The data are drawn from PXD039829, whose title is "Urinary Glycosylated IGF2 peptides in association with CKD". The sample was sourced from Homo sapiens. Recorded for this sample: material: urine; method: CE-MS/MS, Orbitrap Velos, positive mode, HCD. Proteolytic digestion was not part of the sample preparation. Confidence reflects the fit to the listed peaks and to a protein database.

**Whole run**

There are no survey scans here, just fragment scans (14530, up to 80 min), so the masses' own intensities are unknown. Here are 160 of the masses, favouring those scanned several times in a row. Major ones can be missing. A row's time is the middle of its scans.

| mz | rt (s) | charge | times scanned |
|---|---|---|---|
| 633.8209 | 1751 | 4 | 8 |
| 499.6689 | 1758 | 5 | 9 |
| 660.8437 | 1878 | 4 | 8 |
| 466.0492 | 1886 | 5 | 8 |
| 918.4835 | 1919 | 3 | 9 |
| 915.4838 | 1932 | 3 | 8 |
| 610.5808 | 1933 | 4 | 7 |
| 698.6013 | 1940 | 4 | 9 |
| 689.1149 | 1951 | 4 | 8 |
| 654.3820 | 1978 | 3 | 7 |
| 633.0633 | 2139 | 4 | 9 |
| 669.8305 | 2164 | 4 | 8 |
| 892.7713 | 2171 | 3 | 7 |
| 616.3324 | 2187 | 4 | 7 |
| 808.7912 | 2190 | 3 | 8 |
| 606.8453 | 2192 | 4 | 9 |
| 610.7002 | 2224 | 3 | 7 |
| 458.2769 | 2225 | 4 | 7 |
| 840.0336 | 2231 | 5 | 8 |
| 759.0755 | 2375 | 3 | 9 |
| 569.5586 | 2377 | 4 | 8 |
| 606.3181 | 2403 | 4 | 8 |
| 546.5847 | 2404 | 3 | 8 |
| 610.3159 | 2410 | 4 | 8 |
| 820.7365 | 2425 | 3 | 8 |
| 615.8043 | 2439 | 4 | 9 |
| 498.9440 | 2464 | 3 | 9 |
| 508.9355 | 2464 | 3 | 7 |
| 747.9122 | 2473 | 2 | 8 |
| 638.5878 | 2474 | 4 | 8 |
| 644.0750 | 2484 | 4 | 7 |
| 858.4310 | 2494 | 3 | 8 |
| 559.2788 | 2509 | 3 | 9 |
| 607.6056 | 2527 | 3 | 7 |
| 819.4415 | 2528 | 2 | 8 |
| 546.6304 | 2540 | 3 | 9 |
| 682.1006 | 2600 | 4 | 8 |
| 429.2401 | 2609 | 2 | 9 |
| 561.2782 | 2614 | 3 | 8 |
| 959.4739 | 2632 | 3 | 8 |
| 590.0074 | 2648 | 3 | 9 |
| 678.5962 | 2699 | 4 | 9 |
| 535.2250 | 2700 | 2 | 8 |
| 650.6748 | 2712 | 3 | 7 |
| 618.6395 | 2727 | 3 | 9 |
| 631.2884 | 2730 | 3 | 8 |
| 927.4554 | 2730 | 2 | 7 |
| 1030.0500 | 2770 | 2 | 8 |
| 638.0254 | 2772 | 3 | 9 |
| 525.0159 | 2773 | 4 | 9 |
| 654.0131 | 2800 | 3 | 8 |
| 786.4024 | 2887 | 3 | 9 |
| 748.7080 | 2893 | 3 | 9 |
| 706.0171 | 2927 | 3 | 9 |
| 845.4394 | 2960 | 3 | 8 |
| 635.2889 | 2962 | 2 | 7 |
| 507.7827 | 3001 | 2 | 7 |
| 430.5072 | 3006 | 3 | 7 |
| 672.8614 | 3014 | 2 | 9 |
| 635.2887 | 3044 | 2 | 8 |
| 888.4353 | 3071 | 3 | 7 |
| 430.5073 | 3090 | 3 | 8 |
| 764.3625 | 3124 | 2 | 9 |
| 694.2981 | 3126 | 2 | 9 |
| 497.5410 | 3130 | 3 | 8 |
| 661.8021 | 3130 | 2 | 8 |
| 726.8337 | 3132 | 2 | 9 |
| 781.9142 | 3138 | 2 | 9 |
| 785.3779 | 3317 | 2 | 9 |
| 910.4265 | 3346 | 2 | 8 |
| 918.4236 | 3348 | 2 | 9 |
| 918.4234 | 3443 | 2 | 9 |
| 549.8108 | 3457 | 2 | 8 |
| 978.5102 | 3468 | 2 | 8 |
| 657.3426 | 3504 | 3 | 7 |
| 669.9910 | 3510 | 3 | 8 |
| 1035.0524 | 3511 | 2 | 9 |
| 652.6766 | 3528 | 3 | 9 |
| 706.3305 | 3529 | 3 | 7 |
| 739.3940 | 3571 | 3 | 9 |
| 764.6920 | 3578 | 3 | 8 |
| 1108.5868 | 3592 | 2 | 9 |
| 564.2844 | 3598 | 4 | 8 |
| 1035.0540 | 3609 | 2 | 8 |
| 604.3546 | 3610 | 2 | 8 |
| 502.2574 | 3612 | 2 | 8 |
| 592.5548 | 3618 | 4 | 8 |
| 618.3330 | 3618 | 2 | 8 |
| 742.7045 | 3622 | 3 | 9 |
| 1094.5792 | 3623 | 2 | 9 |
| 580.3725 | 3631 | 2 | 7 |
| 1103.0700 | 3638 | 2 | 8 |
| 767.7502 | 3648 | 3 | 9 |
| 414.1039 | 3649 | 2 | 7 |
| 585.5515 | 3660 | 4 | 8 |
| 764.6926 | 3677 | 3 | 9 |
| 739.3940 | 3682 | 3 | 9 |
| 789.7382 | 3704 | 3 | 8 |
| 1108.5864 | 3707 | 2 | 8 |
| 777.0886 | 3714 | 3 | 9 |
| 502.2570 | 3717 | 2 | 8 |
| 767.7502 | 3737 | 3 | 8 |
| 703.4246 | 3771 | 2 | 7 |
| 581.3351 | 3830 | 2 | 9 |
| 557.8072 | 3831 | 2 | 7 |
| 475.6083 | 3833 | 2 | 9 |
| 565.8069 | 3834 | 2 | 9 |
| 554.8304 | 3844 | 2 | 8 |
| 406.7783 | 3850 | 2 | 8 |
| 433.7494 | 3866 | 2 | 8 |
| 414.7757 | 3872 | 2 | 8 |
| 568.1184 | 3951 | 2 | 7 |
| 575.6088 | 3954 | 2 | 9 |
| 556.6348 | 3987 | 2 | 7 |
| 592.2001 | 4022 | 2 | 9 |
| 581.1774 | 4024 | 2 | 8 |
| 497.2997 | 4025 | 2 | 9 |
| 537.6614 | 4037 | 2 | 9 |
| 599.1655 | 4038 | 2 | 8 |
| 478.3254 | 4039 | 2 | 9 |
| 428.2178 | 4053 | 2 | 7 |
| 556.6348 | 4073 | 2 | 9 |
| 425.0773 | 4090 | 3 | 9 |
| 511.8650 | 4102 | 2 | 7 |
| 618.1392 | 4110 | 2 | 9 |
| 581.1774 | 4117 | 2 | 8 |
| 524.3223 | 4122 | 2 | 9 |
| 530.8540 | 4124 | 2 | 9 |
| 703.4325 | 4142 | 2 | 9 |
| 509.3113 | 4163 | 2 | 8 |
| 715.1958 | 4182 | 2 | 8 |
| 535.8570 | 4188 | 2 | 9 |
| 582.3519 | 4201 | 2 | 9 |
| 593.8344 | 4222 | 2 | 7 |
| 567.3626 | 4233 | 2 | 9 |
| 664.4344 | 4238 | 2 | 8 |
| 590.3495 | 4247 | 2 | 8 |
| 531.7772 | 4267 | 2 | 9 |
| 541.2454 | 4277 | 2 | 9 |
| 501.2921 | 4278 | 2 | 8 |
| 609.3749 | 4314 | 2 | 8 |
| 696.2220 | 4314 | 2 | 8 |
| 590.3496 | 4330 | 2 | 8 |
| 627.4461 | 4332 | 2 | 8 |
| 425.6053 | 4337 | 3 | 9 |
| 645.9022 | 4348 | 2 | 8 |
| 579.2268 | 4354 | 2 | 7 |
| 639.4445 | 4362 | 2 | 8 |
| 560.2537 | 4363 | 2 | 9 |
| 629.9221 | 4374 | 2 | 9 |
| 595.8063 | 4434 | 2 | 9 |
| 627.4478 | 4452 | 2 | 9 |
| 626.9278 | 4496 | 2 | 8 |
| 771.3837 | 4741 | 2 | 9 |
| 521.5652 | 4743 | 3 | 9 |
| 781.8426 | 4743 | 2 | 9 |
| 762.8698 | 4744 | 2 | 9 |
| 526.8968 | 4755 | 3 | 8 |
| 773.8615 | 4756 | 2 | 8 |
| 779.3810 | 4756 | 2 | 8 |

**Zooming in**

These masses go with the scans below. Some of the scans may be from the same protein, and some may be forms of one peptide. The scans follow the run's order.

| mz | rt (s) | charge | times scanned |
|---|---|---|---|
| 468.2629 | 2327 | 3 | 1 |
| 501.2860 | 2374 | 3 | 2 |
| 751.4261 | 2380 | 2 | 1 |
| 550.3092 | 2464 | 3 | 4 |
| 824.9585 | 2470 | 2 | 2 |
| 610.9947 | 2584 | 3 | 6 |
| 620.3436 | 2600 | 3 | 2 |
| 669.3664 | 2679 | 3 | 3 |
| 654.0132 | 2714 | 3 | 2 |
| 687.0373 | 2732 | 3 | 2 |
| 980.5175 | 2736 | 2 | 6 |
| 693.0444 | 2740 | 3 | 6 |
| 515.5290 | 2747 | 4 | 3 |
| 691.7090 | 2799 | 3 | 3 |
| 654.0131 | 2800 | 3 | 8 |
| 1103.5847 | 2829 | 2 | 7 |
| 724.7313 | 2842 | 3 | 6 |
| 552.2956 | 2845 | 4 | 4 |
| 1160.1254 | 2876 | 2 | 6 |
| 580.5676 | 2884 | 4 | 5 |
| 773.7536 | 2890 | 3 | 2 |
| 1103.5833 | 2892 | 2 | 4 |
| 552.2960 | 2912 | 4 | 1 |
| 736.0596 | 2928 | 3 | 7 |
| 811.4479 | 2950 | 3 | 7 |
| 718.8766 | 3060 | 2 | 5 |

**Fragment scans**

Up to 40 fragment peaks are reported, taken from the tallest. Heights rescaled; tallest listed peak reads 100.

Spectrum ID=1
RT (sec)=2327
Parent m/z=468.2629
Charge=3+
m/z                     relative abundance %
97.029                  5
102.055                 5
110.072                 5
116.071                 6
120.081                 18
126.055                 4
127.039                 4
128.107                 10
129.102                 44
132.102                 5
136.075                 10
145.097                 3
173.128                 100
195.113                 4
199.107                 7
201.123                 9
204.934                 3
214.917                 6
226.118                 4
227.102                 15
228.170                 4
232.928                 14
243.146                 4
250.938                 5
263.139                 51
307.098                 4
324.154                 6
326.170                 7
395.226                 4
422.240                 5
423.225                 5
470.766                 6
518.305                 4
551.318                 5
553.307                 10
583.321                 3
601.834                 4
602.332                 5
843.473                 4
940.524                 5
Suggested sequence: SIPPEVKFNKPF [90%]
Source protein: Alpha-1-antitrypsin (SERPINA1, P01009)
Marked peaks: y2 at 263.14; y9^2+ at 553.31; y10^2+ at 601.83; b2 at 201.12; b4 at 395.23; a2 at 173.13; int PP at 195.11; int PE-28 at 199.11; int PE at 227.10; int VK at 228.17; int NK at 243.15; int PPE at 324.15; int PEV at 326.17; int PPEV at 423.23; int KFNK at 518.31; int PPEVK at 551.32; immonium E at 102.06; immonium F at 120.08; y10^2+ isotope at 602.33

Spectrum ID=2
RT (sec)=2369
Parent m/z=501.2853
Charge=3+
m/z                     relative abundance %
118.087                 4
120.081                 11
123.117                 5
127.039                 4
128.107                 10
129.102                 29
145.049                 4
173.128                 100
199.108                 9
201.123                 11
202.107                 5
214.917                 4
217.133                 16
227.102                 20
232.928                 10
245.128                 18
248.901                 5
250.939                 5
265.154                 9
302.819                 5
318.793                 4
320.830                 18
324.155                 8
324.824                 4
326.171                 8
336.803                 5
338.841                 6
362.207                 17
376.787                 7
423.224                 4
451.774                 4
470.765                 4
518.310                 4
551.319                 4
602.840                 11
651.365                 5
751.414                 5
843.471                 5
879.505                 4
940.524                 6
Against scan 1, the neutral mass is about 99.07 Da heavier. Recurring here: scan 1's b2. Moved by the same mass, divided by the ion's charge: scan 1's y2 to 362.21 (y3 here), y9^2+ to 602.84 (y10^2+ here), y10^2+ to 651.37 (y11^2+ here).
Suggested sequence: SIPPEVKFNKPFV [99%]
Source protein: Alpha-1-antitrypsin (SERPINA1, P01009)
Marked peaks: y1 at 118.09; y2 at 265.15; y3 at 362.21; y6 at 751.41; y7 at 879.51; y10^2+ at 602.84; y11^2+ at 651.37; b2 at 201.12; a2 at 173.13; int PE-28 at 199.11; int PF-28 at 217.13; int PE at 227.10; int PF at 245.13; int PPE at 324.16; int PEV at 326.17; int PPEV at 423.22; int KFNK at 518.31; int PPEVK at 551.32; immonium F at 120.08

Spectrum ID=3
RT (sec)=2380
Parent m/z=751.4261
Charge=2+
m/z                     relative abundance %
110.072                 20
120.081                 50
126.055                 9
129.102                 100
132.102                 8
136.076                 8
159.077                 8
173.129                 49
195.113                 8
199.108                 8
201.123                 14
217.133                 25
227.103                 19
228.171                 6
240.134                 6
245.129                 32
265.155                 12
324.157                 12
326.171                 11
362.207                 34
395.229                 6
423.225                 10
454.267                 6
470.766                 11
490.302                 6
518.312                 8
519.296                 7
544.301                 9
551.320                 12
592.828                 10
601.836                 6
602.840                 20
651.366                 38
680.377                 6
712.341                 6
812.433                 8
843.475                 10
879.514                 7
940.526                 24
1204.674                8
The same neutral mass as scan 2, in a different charge state and at about the same time. Recurring here: that scan's b2, y2, y3, y7, y10^2+ and y11^2+.
Suggested sequence: SIPPEVKFNKPFV [99%]
Source protein: Alpha-1-antitrypsin (SERPINA1, P01009)
Marked peaks: y2 at 265.16; y3 at 362.21; y4 at 490.30; y7 at 879.51; y10 at 1204.67; y10^2+ at 602.84; y11^2+ at 651.37; b2 at 201.12; b4 at 395.23; a2 at 173.13; int PPE at 324.16; int PEV at 326.17; int PPEV at 423.23; int PEVK at 454.27; int KFNK at 518.31; int PPEVK at 551.32; immonium F at 120.08

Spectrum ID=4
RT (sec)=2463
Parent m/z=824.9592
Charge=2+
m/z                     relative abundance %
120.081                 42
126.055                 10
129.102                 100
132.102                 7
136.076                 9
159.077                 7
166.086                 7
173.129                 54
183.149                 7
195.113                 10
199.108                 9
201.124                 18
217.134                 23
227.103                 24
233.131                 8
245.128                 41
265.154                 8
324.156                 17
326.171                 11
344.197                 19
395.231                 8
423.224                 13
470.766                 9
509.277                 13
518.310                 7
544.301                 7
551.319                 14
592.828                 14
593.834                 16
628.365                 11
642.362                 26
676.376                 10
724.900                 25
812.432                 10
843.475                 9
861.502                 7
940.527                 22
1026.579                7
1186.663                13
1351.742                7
Relative to scan 3, this peptide measures about 147.07 Da heavier. Shared peaks include scan 3's b2 and b4. Shifted by that mass, divided by the ion's charge: scan 3's y3 to 509.28 (y4 here), y7 to 1026.58 (y8 here), y10 to 1351.74 (y11 here), y10^2+ to 676.38 (y11^2+ here), y11^2+ to 724.90 (y12^2+ here).
Suggested sequence: SIPPEVKFNKPFVF [99%]
Source protein: Alpha-1-antitrypsin (SERPINA1, P01009)
Marked peaks: y1 at 166.09; y2 at 265.15; y4 at 509.28; y8 at 1026.58; y11 at 1351.74; y11^2+ at 676.38; y12^2+ at 724.90; b2 at 201.12; b4 at 395.23; a2 at 173.13; int PPE at 324.16; int PEV at 326.17; int PFV at 344.20; int PPEV at 423.22; int KFNK at 518.31; int PPEVK at 551.32; immonium F at 120.08

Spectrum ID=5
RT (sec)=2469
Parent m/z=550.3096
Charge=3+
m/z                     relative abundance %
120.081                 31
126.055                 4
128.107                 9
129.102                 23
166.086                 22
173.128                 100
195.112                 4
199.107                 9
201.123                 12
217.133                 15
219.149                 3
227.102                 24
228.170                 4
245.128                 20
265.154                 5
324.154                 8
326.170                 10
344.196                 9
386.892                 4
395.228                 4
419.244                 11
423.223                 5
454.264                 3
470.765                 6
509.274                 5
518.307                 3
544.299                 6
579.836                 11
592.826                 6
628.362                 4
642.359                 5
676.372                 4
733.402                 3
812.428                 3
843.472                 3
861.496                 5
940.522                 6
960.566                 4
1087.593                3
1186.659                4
Same neutral mass as scan 4, in a different charge state and at about the same time. Recurring here: that scan's b2, b4, y1, y2, y4 and y11^2+.
Suggested sequence: SIPPEVKFNKPFVF [90%]
Source protein: Alpha-1-antitrypsin (SERPINA1, P01009)
Marked peaks: y1 at 166.09; y2 at 265.15; y4 at 509.27; y11^2+ at 676.37; b2 at 201.12; b4 at 395.23; a2 at 173.13; p-18^3+ at 544.30; int PP at 195.11; int PE-28 at 199.11; int PF-28 at 217.13; int PE at 227.10; int VK at 228.17; int PF at 245.13; int PPE at 324.15; int PEV at 326.17; int PFV at 344.20; int PPEV at 423.22; int PEVK at 454.26; int KFNK at 518.31; immonium F at 120.08

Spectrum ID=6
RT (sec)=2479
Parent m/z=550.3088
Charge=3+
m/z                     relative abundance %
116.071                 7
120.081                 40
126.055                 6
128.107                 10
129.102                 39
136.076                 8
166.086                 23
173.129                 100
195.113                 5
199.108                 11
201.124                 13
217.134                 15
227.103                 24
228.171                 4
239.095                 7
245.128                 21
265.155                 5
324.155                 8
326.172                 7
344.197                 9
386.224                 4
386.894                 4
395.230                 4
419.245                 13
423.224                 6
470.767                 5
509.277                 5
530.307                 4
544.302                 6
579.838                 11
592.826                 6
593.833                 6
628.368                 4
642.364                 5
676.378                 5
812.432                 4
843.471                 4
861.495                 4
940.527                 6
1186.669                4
The same neutral mass as scan 4, in a different charge state and at about the same time. Recurring here: that scan's b2, b4, y1, y2, y4 and y11^2+.
Suggested sequence: SIPPEVKFNKPFVF [90%]
Source protein: Alpha-1-antitrypsin (SERPINA1, P01009)
Marked peaks: y1 at 166.09; y2 at 265.16; y4 at 509.28; y11^2+ at 676.38; b2 at 201.12; b4 at 395.23; a2 at 173.13; p-18^3+ at 544.30; int PP at 195.11; int PE-28 at 199.11; int PF-28 at 217.13; int PE at 227.10; int VK at 228.17; int PF at 245.13; int PPE at 324.16; int PEV at 326.17; int PFV at 344.20; int PPEV at 423.22; immonium F at 120.08

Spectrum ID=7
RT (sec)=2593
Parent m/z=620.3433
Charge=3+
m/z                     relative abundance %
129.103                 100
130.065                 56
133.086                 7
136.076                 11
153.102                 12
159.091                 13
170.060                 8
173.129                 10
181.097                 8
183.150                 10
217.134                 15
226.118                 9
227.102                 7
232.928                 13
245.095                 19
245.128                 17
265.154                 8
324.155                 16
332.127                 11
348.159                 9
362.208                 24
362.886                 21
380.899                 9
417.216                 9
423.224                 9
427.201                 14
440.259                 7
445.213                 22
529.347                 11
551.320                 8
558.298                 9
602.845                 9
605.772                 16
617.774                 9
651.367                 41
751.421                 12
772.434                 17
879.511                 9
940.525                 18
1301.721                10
Compared with scan 3, this peptide measures about 357.17 Da heavier. The peaks in common include that scan's y2, y3, y7, y10^2+ and y11^2+. Shifted by that mass: scan 3's b2 to 558.30 (b5 here).
Suggested sequence: IPM(ox)SIPPEVKFNKPFV [90%]
Source protein: Alpha-1-antitrypsin (SERPINA1, P01009)
Marked peaks: y2 at 265.15; y3 at 362.21; y6 at 751.42; y7 at 879.51; y7^2+ at 440.26; y10^2+ at 602.85; y11 at 1301.72; y11^2+ at 651.37; b4 at 445.21; b5 at 558.30; b4-18 at 427.20; a2 at 183.15; a4 at 417.22; int PPE at 324.16; int PM(ox)S at 332.13; int M(ox)SI at 348.16; int PPEV at 423.22; int PPEVK at 551.32

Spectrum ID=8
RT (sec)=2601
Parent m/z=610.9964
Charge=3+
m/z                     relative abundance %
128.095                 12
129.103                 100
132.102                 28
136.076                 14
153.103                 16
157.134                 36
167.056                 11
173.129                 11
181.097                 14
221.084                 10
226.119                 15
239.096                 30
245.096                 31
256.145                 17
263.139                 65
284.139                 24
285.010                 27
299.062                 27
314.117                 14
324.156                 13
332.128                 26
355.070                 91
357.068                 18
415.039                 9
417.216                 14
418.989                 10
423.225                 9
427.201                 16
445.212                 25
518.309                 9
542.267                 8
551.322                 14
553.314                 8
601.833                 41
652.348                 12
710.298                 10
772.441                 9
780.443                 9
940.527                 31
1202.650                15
Relative to scan 1, this peptide measures about 428.20 Da heavier. Shared peaks include scan 1's y2, y9^2+ and y10^2+.
Suggested sequence: AIPM(ox)SIPPEVKFNKPF [90%]
Source protein: Alpha-1-antitrypsin (SERPINA1, P01009)
Marked peaks: y2 at 263.14; y5 at 652.35; y6 at 780.44; y9^2+ at 553.31; y10 at 1202.65; y10^2+ at 601.83; a2 at 157.13; int PM(ox)S-18 at 314.12; int PPE at 324.16; int PM(ox)S at 332.13; int PPEV at 423.23; int IPM(ox)S at 445.21; int KFNK at 518.31; int PM(ox)SIP at 542.27; int PPEVK at 551.32

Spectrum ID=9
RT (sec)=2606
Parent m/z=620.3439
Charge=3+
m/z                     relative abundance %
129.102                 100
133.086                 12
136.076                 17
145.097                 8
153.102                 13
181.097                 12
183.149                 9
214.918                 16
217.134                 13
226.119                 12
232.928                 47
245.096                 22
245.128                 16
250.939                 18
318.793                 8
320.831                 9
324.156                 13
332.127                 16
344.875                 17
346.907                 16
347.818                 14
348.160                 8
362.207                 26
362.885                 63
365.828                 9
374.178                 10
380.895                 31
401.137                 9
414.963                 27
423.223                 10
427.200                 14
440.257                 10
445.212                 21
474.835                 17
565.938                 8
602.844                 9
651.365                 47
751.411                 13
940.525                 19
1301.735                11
The same precursor as scan 7 and at about the same time. Shared peaks include that scan's b4, y3, y6, y7^2+, y10^2+, y11 and y11^2+.
Suggested sequence: IPM(ox)SIPPEVKFNKPFV [90%]
Source protein: Alpha-1-antitrypsin (SERPINA1, P01009)
Marked peaks: y3 at 362.21; y6 at 751.41; y7^2+ at 440.26; y10^2+ at 602.84; y11 at 1301.74; y11^2+ at 651.37; b4 at 445.21; b4-18 at 427.20; a2 at 183.15; int PPE at 324.16; int PM(ox)S at 332.13; int M(ox)SI at 348.16; int PPEV at 423.22

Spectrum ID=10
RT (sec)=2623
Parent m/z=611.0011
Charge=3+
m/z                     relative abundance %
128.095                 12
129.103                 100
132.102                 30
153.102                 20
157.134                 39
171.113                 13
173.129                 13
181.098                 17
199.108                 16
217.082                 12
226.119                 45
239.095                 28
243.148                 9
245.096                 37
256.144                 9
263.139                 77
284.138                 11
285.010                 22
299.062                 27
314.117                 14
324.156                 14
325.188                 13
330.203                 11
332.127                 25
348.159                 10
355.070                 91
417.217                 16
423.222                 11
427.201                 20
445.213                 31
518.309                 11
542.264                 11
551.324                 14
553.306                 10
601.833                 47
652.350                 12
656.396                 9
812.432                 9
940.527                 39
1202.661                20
Same precursor as scan 8 and at about the same time. Shared peaks include that scan's y2, y5, y9^2+, y10 and y10^2+.
Suggested sequence: AIPM(ox)SIPPEVKFNKPF [90%]
Source protein: Alpha-1-antitrypsin (SERPINA1, P01009)
Marked peaks: y2 at 263.14; y5 at 652.35; y9^2+ at 553.31; y10 at 1202.66; y10^2+ at 601.83; a2 at 157.13; int PM(ox)S-18 at 314.12; int PPE at 324.16; int PM(ox)S at 332.13; int M(ox)SI at 348.16; int PPEV at 423.22; int IPM(ox)S at 445.21; int KFNK at 518.31; int PM(ox)SIP at 542.26

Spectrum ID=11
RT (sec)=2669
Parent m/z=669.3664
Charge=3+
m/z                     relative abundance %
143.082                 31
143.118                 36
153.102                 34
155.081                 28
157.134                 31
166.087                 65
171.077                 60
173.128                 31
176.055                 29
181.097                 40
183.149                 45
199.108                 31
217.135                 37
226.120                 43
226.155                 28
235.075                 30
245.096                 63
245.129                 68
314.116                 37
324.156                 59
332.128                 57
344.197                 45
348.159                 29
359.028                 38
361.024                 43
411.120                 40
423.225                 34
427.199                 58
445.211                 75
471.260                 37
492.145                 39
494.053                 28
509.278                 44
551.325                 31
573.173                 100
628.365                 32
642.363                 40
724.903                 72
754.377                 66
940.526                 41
Against scan 9, the neutral mass is about 147.07 Da heavier. Shared peaks include scan 9's b4. Moved by the same mass, divided by the ion's charge: that scan's y3 to 509.28 (y4 here), y11^2+ to 724.90 (y12^2+ here).
Suggested sequence: IPM(ox)SIPPEVKFNKPFVF [90%]
Source protein: Alpha-1-antitrypsin (SERPINA1, P01009)
Marked peaks: y1 at 166.09; y4 at 509.28; y12^2+ at 724.90; b4 at 445.21; b4-18 at 427.20; a2 at 183.15; int PM(ox)S-18 at 314.12; int PPE at 324.16; int PM(ox)S at 332.13; int PFV at 344.20; int M(ox)SI at 348.16; int PPEV at 423.23

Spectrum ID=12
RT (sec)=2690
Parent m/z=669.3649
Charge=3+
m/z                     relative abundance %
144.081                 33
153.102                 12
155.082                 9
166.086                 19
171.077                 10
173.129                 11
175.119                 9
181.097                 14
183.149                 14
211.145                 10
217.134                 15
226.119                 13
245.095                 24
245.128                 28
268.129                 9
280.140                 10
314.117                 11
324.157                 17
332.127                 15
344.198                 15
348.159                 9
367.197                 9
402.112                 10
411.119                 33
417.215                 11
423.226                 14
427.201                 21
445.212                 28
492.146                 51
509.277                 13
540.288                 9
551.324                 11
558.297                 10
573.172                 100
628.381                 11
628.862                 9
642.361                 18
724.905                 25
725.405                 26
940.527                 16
The same precursor as scan 11 and at about the same time. Recurring here: scan 11's b4, y1, y4 and y12^2+.
Suggested sequence: IPM(ox)SIPPEVKFNKPFVF [90%]
Source protein: Alpha-1-antitrypsin (SERPINA1, P01009)
Marked peaks: y1 at 166.09; y4 at 509.28; y12^2+ at 724.91; b2 at 211.15; b4 at 445.21; b5 at 558.30; b4-18 at 427.20; b5-18 at 540.29; a2 at 183.15; a4 at 417.22; int PM(ox)S-18 at 314.12; int PPE at 324.16; int PM(ox)S at 332.13; int PFV at 344.20; int M(ox)SI at 348.16; int PPEV at 423.23; int PPEVK at 551.32; y12^2+ isotope at 725.41

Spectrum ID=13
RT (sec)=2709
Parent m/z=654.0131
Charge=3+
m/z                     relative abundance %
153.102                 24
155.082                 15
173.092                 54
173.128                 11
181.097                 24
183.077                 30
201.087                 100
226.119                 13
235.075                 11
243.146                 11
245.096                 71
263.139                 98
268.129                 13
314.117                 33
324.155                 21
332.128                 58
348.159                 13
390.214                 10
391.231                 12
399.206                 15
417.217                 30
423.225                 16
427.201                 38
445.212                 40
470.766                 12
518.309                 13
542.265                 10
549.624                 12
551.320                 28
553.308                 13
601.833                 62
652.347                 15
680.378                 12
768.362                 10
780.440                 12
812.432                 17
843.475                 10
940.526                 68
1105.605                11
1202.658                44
Relative to scan 10, this peptide measures about 129.04 Da heavier. The peaks in common include that scan's y2, y5, y9^2+, y10 and y10^2+.
Suggested sequence: EAIPM(ox)SIPPEVKFNKPF [90%]
Source protein: Alpha-1-antitrypsin (SERPINA1, P01009)
Marked peaks: y2 at 263.14; y3 at 391.23; y5 at 652.35; y6 at 780.44; y9 at 1105.61; y9^2+ at 553.31; y10 at 1202.66; y10^2+ at 601.83; y14^3+ at 549.62; b2 at 201.09; b2-18 at 183.08; a2 at 173.09; int M(ox)S at 235.08; int NK at 243.15; int PM(ox) at 245.10; int PM(ox)S-18 at 314.12; int PPE at 324.16; int PM(ox)S at 332.13; int M(ox)SI at 348.16; int KFN at 390.21; int PPEV at 423.23; int IPM(ox)S at 445.21; int KFNK at 518.31; int PM(ox)SIP at 542.27; int PPEVK at 551.32

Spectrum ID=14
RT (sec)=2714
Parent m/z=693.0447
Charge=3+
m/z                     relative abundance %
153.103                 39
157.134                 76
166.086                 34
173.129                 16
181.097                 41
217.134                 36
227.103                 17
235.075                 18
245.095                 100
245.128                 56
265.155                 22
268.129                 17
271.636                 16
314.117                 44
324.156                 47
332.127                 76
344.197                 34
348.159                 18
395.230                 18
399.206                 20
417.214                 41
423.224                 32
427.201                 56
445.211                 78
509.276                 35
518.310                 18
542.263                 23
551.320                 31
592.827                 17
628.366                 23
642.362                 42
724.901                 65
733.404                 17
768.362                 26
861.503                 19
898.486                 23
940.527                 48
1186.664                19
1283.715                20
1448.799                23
Against scan 11, the neutral mass is about 71.03 Da heavier. Shared peaks include scan 11's y1, y4 and y12^2+.
Suggested sequence: AIPM(ox)SIPPEVKFNKPFVF [90%]
Source protein: Alpha-1-antitrypsin (SERPINA1, P01009)
Marked peaks: y1 at 166.09; y2 at 265.16; y4 at 509.28; y7 at 898.49; y12 at 1448.80; y12^2+ at 724.90; a2 at 157.13

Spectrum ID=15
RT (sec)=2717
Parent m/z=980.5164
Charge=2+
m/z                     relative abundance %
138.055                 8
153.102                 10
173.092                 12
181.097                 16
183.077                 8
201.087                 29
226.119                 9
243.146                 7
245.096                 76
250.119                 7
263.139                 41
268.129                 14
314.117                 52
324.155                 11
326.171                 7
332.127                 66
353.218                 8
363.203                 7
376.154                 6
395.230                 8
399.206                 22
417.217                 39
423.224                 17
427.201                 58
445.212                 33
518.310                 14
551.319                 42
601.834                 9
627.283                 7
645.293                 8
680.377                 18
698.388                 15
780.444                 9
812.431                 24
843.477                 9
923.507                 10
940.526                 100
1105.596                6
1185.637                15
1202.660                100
The same neutral mass as scan 13, in a different charge state and at about the same time. Shared peaks include scan 13's b2, y2, y6, y9, y10 and y10^2+.
Suggested sequence: EAIPM(ox)SIPPEVKFNKPF [90%]
Source protein: Alpha-1-antitrypsin (SERPINA1, P01009)
Marked peaks: y2 at 263.14; y6 at 780.44; y9 at 1105.60; y10 at 1202.66; y10^2+ at 601.83; b2 at 201.09; b6 at 645.29; y10-17 at 1185.64; b2-18 at 183.08; b6-18 at 627.28; a2 at 173.09; int PM(ox)S-18 at 314.12; int PPE at 324.16; int PEV at 326.17; int PM(ox)S at 332.13; int SIPP at 395.23; int PPEV at 423.22; int IPM(ox)S at 445.21; int KFNK at 518.31; int PPEVK at 551.32; int PPEVKF at 698.39

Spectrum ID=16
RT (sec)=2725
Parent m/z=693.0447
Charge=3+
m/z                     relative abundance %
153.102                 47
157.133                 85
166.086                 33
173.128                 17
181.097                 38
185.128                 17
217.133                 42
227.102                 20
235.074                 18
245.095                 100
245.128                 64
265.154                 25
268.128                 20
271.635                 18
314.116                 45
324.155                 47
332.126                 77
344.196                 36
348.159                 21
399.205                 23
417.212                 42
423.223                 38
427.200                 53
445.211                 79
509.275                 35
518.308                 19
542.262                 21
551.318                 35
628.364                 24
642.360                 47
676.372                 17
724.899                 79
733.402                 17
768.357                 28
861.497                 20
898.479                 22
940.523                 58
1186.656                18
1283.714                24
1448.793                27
Same precursor as scan 14 and at about the same time. The peaks in common include that scan's y1, y2, y4, y7, y12 and y12^2+.
Suggested sequence: AIPM(ox)SIPPEVKFNKPFVF [90%]
Source protein: Alpha-1-antitrypsin (SERPINA1, P01009)
Marked peaks: y1 at 166.09; y2 at 265.15; y4 at 509.28; y7 at 898.48; y11^2+ at 676.37; y12 at 1448.79; y12^2+ at 724.90; b2 at 185.13; a2 at 157.13; int PM(ox)S-18 at 314.12; int PPE at 324.16; int PM(ox)S at 332.13; int PFV at 344.20; int M(ox)SI at 348.16; int PPEV at 423.22; int IPM(ox)S at 445.21; int KFNK at 518.31; int PM(ox)SIP at 542.26; int PPEVK at 551.32

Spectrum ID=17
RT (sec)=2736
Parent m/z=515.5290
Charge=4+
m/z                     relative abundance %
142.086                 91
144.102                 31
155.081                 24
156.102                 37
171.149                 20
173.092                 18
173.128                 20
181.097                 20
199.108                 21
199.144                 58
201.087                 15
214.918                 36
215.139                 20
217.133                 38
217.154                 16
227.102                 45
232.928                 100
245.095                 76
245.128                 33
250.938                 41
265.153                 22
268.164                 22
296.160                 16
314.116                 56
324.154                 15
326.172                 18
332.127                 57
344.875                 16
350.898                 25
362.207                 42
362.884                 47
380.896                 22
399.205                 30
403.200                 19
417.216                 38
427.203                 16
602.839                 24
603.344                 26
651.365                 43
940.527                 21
Relative to scan 15, the neutral mass is about 99.07 Da heavier. Recurring here: scan 15's b2. Shifted by that mass, divided by the ion's charge: that scan's y2 to 362.21 (y3 here), y10^2+ to 651.37 (y11^2+ here).
Suggested sequence: EAIPM(ox)SIPPEVKFNKPFV [90%]
Source protein: Alpha-1-antitrypsin (SERPINA1, P01009)
Marked peaks: y2 at 265.15; y3 at 362.21; y10^2+ at 602.84; y11^2+ at 651.37; b2 at 201.09; b3-18 at 296.16; a2 at 173.09; y10^2+ isotope at 603.34

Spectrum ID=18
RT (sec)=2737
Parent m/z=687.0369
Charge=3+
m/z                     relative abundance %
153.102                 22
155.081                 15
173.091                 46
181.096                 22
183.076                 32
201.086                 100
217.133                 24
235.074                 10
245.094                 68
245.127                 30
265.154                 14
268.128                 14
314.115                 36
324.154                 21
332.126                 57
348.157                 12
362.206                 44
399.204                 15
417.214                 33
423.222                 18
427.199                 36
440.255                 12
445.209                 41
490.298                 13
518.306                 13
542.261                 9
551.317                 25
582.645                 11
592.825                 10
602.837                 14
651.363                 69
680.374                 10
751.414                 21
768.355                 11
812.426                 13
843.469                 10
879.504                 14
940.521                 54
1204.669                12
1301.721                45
The same neutral mass as scan 17, in a different charge state and at about the same time. Recurring here: scan 17's b2, y2, y3, y10^2+ and y11^2+.
Suggested sequence: EAIPM(ox)SIPPEVKFNKPFV [90%]
Source protein: Alpha-1-antitrypsin (SERPINA1, P01009)
Marked peaks: y2 at 265.15; y3 at 362.21; y4 at 490.30; y6 at 751.41; y7 at 879.50; y7^2+ at 440.26; y10 at 1204.67; y10^2+ at 602.84; y11 at 1301.72; y11^2+ at 651.36; y15^3+ at 582.65; b2 at 201.09; b2-18 at 183.08; a2 at 173.09; int PF-28 at 217.13; int M(ox)S at 235.07; int PM(ox) at 245.09; int PF at 245.13; int PM(ox)S-18 at 314.12; int PPE at 324.15; int PM(ox)S at 332.13; int M(ox)SI at 348.16; int PPEV at 423.22; int IPM(ox)S at 445.21; int KFNK at 518.31; int PM(ox)SIP at 542.26; int PPEVK at 551.32

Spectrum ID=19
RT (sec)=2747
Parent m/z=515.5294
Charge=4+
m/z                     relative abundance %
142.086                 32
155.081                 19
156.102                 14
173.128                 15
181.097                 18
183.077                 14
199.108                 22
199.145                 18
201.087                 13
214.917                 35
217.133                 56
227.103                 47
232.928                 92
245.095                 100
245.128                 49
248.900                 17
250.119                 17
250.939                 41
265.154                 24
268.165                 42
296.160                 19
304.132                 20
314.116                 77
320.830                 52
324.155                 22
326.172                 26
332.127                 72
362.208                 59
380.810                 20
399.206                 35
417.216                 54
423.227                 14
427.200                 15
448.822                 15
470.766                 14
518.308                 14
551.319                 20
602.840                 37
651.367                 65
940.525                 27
The same neutral mass as scan 18, at another charge and at about the same time. The peaks in common include scan 18's b2, y2, y3, y10^2+ and y11^2+.
Suggested sequence: EAIPM(ox)SIPPEVKFNKPFV [90%]
Source protein: Alpha-1-antitrypsin (SERPINA1, P01009)
Marked peaks: y2 at 265.15; y3 at 362.21; y10^2+ at 602.84; y11^2+ at 651.37; b2 at 201.09; b2-18 at 183.08; b3-18 at 296.16

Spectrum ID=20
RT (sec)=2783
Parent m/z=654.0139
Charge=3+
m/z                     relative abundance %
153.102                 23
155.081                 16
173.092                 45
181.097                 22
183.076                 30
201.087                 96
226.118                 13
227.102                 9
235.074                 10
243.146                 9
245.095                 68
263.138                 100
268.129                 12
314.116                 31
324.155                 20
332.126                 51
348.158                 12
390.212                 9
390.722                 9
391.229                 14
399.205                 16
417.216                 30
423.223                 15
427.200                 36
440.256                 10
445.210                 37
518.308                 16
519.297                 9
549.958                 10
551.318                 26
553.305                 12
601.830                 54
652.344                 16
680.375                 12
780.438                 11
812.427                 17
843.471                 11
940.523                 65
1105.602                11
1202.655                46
The same neutral mass as scan 15, at another charge. The peaks in common include scan 15's b2, y2, y6, y9, y10 and y10^2+.
Suggested sequence: EAIPM(ox)SIPPEVKFNKPF [99%]
Source protein: Alpha-1-antitrypsin (SERPINA1, P01009)
Marked peaks: y2 at 263.14; y3 at 391.23; y5 at 652.34; y6 at 780.44; y6^2+ at 390.72; y7^2+ at 440.26; y9 at 1105.60; y9^2+ at 553.31; y10 at 1202.66; y10^2+ at 601.83; b2 at 201.09; b2-18 at 183.08; a2 at 173.09; int PE at 227.10; int M(ox)S at 235.07; int NK at 243.15; int PM(ox) at 245.10; int PM(ox)S-18 at 314.12; int PPE at 324.16; int PM(ox)S at 332.13; int M(ox)SI at 348.16; int KFN at 390.21; int PPEV at 423.22; int IPM(ox)S at 445.21; int KFNK at 518.31; int PPEVK at 551.32

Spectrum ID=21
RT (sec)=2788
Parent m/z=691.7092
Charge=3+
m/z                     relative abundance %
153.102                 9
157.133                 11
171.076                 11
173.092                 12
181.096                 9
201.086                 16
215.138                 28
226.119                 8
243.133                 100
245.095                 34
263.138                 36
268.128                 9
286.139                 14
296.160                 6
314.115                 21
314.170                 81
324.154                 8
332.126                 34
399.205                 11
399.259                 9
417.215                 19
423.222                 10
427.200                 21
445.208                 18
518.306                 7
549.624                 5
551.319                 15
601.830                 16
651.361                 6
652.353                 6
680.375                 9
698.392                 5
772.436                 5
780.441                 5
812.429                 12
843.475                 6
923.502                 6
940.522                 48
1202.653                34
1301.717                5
Compared with scan 20, the neutral mass is about 113.09 Da heavier. Shared peaks include that scan's y2, y6, y10 and y10^2+. Moved by the same mass: that scan's b2 to 314.17 (b3 here).
Suggested sequence: LEAIPM(ox)SIPPEVKFNKPF [90%]
Source protein: Alpha-1-antitrypsin (SERPINA1, P01009)
Marked peaks: y2 at 263.14; y6 at 780.44; y10 at 1202.65; y10^2+ at 601.83; b2 at 243.13; b3 at 314.17; b3-18 at 296.16; a2 at 215.14; int EA-28 at 173.09; int EA at 201.09; int PM(ox) at 245.10; int PM(ox)S-18 at 314.12; int PPE at 324.15; int PM(ox)S at 332.13; int PPEV at 423.22; int IPM(ox)S at 445.21; int KFNK at 518.31; int PPEVK at 551.32

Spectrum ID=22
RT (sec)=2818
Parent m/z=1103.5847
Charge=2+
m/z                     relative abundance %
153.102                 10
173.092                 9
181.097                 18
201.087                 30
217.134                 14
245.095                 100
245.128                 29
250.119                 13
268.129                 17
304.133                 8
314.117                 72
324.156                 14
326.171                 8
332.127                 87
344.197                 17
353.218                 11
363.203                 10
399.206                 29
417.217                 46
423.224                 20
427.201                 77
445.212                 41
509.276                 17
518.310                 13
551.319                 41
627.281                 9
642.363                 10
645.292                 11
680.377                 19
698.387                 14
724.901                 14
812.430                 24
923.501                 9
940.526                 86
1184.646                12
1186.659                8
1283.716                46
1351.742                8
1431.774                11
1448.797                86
Compared with scan 14, this peptide measures about 129.04 Da heavier. Shared peaks include scan 14's y4, y12 and y12^2+.
Suggested sequence: EAIPM(ox)SIPPEVKFNKPFVF [90%]
Source protein: Alpha-1-antitrypsin (SERPINA1, P01009)
Marked peaks: y4 at 509.28; y11 at 1351.74; y12 at 1448.80; y12^2+ at 724.90; b2 at 201.09; b6 at 645.29; y12-17 at 1431.77; b6-18 at 627.28; a2 at 173.09

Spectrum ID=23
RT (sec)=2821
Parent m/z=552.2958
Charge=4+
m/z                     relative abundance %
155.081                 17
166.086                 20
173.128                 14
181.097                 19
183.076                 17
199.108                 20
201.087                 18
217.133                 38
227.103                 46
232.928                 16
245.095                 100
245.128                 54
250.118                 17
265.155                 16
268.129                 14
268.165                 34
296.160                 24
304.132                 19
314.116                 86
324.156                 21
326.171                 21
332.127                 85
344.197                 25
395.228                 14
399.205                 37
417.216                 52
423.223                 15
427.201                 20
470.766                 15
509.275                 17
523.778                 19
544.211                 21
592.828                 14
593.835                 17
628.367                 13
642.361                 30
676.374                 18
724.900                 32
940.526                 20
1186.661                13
Same neutral mass as scan 22, at another charge and at about the same time. The peaks in common include that scan's b2, y4 and y12^2+.
Suggested sequence: EAIPM(ox)SIPPEVKFNKPFVF [90%]
Source protein: Alpha-1-antitrypsin (SERPINA1, P01009)
Marked peaks: y1 at 166.09; y2 at 265.16; y4 at 509.28; y11^2+ at 676.37; y12^2+ at 724.90; b2 at 201.09; b2-18 at 183.08; b3-18 at 296.16

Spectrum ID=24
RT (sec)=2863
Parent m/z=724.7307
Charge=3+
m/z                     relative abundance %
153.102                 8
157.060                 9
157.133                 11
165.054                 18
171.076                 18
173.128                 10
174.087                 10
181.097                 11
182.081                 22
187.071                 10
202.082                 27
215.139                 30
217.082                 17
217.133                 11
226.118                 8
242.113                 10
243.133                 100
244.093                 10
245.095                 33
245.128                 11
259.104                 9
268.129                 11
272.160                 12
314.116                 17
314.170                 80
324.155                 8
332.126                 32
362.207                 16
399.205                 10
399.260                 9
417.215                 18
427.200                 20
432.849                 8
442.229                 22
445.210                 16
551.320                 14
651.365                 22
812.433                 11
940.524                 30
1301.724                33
Compared with scan 21, this peptide measures about 99.06 Da heavier. The peaks in common include scan 21's b2 and b3. Moved by the same mass, divided by the ion's charge: that scan's y2 to 362.21 (y3 here), y10 to 1301.72 (y11 here), y10^2+ to 651.37 (y11^2+ here).
Suggested sequence: LEAIPM(ox)SIPPEVKFNKPFV [60%]
Source protein: Alpha-1-antitrypsin (SERPINA1, P01009), if the peptide is right
Marked peaks: y3 at 362.21; y11 at 1301.72; y11^2+ at 651.37; b2 at 243.13; b3 at 314.17; a2 at 215.14; int PM(ox)S-18 at 314.12; int PPE at 324.16; int PM(ox)S at 332.13; int IPM(ox)S at 445.21; int PPEVK at 551.32

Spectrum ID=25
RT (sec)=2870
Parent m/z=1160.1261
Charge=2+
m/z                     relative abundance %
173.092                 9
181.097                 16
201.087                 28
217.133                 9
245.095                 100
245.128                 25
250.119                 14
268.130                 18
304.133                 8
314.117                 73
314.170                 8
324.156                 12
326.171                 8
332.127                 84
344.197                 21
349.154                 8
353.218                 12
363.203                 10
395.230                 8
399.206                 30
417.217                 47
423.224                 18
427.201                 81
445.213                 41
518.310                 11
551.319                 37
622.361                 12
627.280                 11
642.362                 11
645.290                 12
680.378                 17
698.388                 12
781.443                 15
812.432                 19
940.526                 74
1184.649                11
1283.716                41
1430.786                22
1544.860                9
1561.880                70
Compared with scan 22, this peptide measures about 113.08 Da heavier. Shared peaks include scan 22's b2 and b6. Shifted by that mass, divided by the ion's charge: scan 22's y4 to 622.36 (y5 here), y12 to 1561.88 (y13 here), y12^2+ to 781.44 (y13^2+ here).
Suggested sequence: EAIPM(ox)SIPPEVKFNKPFVFL [90%]
Source protein: Alpha-1-antitrypsin (SERPINA1, P01009)
Marked peaks: y5 at 622.36; y13 at 1561.88; y13^2+ at 781.44; b2 at 201.09; b3 at 314.17; b6 at 645.29; y13-17 at 1544.86; b6-18 at 627.28; a2 at 173.09

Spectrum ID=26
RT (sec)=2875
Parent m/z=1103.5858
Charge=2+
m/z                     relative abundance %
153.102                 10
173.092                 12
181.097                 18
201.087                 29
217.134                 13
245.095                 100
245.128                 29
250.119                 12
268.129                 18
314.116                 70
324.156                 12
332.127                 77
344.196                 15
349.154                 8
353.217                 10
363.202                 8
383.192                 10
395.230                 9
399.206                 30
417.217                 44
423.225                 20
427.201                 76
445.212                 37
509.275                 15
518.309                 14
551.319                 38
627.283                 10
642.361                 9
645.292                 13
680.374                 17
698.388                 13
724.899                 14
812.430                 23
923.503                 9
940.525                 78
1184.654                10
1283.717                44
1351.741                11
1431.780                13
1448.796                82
Same precursor as scan 22. The peaks in common include scan 22's b2, b6, y4, y11, y12 and y12^2+.
Suggested sequence: EAIPM(ox)SIPPEVKFNKPFVF [90%]
Source protein: Alpha-1-antitrypsin (SERPINA1, P01009)
Marked peaks: y4 at 509.28; y11 at 1351.74; y12 at 1448.80; y12^2+ at 724.90; b2 at 201.09; b6 at 645.29; y12-17 at 1431.78; b6-18 at 627.28; a2 at 173.09

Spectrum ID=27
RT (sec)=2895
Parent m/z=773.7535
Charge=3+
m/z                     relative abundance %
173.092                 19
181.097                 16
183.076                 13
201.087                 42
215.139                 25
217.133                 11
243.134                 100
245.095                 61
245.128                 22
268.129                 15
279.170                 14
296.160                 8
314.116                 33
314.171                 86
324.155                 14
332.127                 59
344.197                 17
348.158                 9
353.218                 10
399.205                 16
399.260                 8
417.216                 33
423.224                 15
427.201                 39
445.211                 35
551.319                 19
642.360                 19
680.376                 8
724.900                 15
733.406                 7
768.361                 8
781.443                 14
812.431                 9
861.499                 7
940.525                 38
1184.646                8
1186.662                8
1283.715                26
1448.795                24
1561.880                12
Compared with scan 26, this peptide measures about 113.08 Da heavier. Recurring here: scan 26's y12 and y12^2+. Moved by the same mass: that scan's b2 to 314.17 (b3 here).
Suggested sequence: LEAIPM(ox)SIPPEVKFNKPFVF [60%]
Source protein: Alpha-1-antitrypsin (SERPINA1, P01009), if the peptide is right
Marked peaks: y12 at 1448.80; y12^2+ at 724.90; y13 at 1561.88; y13^2+ at 781.44; b2 at 243.13; b3 at 314.17; b3-18 at 296.16; a2 at 215.14; int PM(ox)S-18 at 314.12; int PPE at 324.16; int PM(ox)S at 332.13; int PFV at 344.20; int M(ox)SI at 348.16; int PPEV at 423.22; int IPM(ox)S at 445.21; int PPEVK at 551.32

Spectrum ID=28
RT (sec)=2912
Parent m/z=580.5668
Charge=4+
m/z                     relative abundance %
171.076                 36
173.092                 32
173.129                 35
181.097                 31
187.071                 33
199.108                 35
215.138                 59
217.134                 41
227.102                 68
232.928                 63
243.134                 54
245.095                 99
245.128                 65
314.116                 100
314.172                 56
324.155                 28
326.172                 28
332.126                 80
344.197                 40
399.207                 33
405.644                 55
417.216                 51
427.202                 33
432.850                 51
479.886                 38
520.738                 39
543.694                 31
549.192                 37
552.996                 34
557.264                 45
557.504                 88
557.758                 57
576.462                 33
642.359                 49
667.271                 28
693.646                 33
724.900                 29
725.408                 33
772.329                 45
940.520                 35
Compared with scan 21, this peptide measures about 246.13 Da heavier. Shared peaks include scan 21's b2 and b3. Moved by the same mass, divided by the ion's charge: scan 21's y10^2+ to 724.90 (y12^2+ here).
Suggested sequence: LEAIPM(ox)SIPPEVKFNKPFVF [60%]
Source protein: Alpha-1-antitrypsin (SERPINA1, P01009), if the peptide is right
Marked peaks: y12^2+ at 724.90; b2 at 243.13; b3 at 314.17; a2 at 215.14; y12^2+ isotope at 725.41

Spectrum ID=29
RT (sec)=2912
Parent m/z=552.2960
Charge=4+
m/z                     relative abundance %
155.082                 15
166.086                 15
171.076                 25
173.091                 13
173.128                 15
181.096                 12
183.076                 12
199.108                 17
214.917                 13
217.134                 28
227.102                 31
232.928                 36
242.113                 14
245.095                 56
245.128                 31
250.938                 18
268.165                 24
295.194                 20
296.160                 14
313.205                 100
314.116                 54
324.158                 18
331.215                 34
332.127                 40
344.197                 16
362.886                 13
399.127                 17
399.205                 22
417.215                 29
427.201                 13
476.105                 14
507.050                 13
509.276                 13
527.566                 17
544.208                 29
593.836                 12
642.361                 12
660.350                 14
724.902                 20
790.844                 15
The same precursor as scan 23, but 2 min later. Recurring here: scan 23's y1, y4 and y12^2+.
Suggested sequence: EAIPM(ox)SIPPEVKFNKPFVF [60%]
Source protein: Alpha-1-antitrypsin (SERPINA1, P01009), if the peptide is right
Marked peaks: y1 at 166.09; y4 at 509.28; y12^2+ at 724.90; b2-18 at 183.08; b3-18 at 296.16; a2 at 173.09

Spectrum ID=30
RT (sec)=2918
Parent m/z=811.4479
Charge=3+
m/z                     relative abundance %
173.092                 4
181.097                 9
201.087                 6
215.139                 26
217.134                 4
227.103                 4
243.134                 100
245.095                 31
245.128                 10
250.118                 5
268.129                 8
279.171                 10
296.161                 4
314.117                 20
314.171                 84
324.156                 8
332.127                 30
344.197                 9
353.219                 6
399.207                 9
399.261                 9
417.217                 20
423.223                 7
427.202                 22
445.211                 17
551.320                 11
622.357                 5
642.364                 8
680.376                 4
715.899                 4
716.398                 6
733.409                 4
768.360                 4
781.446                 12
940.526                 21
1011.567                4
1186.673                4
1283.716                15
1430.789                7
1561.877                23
Against scan 25, the neutral mass is about 113.08 Da heavier. Recurring here: scan 25's y5, y13 and y13^2+. Moved by the same mass: that scan's b2 to 314.17 (b3 here).
Suggested sequence: LEAIPM(ox)SIPPEVKFNKPFVFL [90%]
Source protein: Alpha-1-antitrypsin (SERPINA1, P01009)
Marked peaks: y2 at 279.17; y5 at 622.36; y8 at 1011.57; y13 at 1561.88; y13^2+ at 781.45; b2 at 243.13; b3 at 314.17; b3-18 at 296.16; a2 at 215.14; int EA-28 at 173.09; int EA at 201.09; int PF-28 at 217.13; int PE at 227.10; int PM(ox) at 245.10; int PF at 245.13; int PM(ox)S-18 at 314.12; int PPE at 324.16; int PM(ox)S at 332.13; int PFV at 344.20; int PPEV at 423.22; int IPM(ox)S at 445.21; int PPEVK at 551.32

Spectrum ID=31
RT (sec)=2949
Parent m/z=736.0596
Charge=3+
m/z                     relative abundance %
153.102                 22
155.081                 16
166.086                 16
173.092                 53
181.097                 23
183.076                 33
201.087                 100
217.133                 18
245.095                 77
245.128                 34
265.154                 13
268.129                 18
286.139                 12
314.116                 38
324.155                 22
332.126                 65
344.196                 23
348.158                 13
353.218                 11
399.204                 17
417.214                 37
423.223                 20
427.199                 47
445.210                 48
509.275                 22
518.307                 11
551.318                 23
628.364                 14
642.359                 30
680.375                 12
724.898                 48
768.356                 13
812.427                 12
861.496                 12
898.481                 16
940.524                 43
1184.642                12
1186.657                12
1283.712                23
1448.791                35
The same neutral mass as scan 26, in a different charge state. The peaks in common include scan 26's b2, y4, y12 and y12^2+.
Suggested sequence: EAIPM(ox)SIPPEVKFNKPFVF [90%]
Source protein: Alpha-1-antitrypsin (SERPINA1, P01009)
Marked peaks: y1 at 166.09; y2 at 265.15; y4 at 509.28; y7 at 898.48; y12 at 1448.79; y12^2+ at 724.90; b2 at 201.09; b2-18 at 183.08; a2 at 173.09; int PM(ox)S-18 at 314.12; int PPE at 324.16; int PM(ox)S at 332.13; int PFV at 344.20; int M(ox)SI at 348.16; int PPEV at 423.22; int IPM(ox)S at 445.21; int KFNK at 518.31; int PPEVK at 551.32

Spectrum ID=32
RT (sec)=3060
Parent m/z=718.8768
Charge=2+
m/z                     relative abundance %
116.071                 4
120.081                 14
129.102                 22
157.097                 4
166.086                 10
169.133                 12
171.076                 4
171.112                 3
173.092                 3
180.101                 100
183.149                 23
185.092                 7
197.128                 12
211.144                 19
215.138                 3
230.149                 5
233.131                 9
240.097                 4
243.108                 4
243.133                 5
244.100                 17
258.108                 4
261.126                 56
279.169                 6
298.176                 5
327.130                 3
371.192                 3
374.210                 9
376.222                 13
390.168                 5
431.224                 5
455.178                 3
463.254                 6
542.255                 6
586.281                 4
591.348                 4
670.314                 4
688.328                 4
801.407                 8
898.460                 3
Suggested sequence: LM(ox)IEQNTKSPLF [99%]
Source protein: Alpha-1-antitrypsin (SERPINA1, P01009)
Marked peaks: y1 at 166.09; y2 at 279.17; y3 at 376.22; y4 at 463.25; y5 at 591.35; b2 at 261.13; b3 at 374.21; b2-64 at 197.13; a2 at 233.13; int SPL at 298.18; int IEQ at 371.19; int M(ox)IE at 390.17; int NTKS at 431.22; immonium F at 120.08

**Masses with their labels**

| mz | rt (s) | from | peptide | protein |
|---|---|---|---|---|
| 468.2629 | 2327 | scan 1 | SIPPEVKFNKPF | SERPINA1 |
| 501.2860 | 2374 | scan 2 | SIPPEVKFNKPFV | SERPINA1 |
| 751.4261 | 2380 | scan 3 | SIPPEVKFNKPFV | SERPINA1 |
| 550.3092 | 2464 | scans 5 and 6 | SIPPEVKFNKPFVF | SERPINA1 |
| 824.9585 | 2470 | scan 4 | SIPPEVKFNKPFVF | SERPINA1 |
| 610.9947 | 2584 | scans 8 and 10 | AIPM(ox)SIPPEVKFNKPF | SERPINA1 |
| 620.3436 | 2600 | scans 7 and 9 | IPM(ox)SIPPEVKFNKPFV | SERPINA1 |
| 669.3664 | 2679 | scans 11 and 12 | IPM(ox)SIPPEVKFNKPFVF | SERPINA1 |
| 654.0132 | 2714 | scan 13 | EAIPM(ox)SIPPEVKFNKPF | SERPINA1 |
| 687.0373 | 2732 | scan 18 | EAIPM(ox)SIPPEVKFNKPFV | SERPINA1 |
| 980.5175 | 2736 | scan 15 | EAIPM(ox)SIPPEVKFNKPF | SERPINA1 |
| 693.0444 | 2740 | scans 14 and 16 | AIPM(ox)SIPPEVKFNKPFVF | SERPINA1 |
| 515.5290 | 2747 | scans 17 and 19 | EAIPM(ox)SIPPEVKFNKPFV | SERPINA1 |
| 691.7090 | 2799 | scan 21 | LEAIPM(ox)SIPPEVKFNKPF | SERPINA1 |
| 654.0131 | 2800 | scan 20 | EAIPM(ox)SIPPEVKFNKPF | SERPINA1 |
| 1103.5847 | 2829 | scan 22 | EAIPM(ox)SIPPEVKFNKPFVF | SERPINA1 |
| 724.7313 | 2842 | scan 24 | LEAIPM(ox)SIPPEVKFNKPFV (uncertain) | SERPINA1, if the peptide is right |
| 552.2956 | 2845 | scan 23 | EAIPM(ox)SIPPEVKFNKPFVF | SERPINA1 |
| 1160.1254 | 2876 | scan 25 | EAIPM(ox)SIPPEVKFNKPFVFL | SERPINA1 |
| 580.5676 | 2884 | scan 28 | LEAIPM(ox)SIPPEVKFNKPFVF (uncertain) | SERPINA1, if the peptide is right |
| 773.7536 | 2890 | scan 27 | LEAIPM(ox)SIPPEVKFNKPFVF (uncertain) | SERPINA1, if the peptide is right |
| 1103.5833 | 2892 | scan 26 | EAIPM(ox)SIPPEVKFNKPFVF | SERPINA1 |
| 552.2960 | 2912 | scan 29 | EAIPM(ox)SIPPEVKFNKPFVF (uncertain) | SERPINA1, if the peptide is right |
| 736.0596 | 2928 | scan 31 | EAIPM(ox)SIPPEVKFNKPFVF | SERPINA1 |
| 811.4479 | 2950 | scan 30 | LEAIPM(ox)SIPPEVKFNKPFVFL | SERPINA1 |
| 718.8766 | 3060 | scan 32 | LM(ox)IEQNTKSPLF | SERPINA1 |

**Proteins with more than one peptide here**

- Scans 1, 2, 3, 4, 5, 6, 7, 8, 9, 10, 11, 12, 13, 14, 15, 16, 17, 18, 19, 20, 21, 22, 23, 25, 26, 30, 31 and 32: 14 peptides of Alpha-1-antitrypsin (SERPINA1, P01009). These scans cover residues 377-408 of its 418 residues. Scans 24, 27, 28 and 29 may belong here too.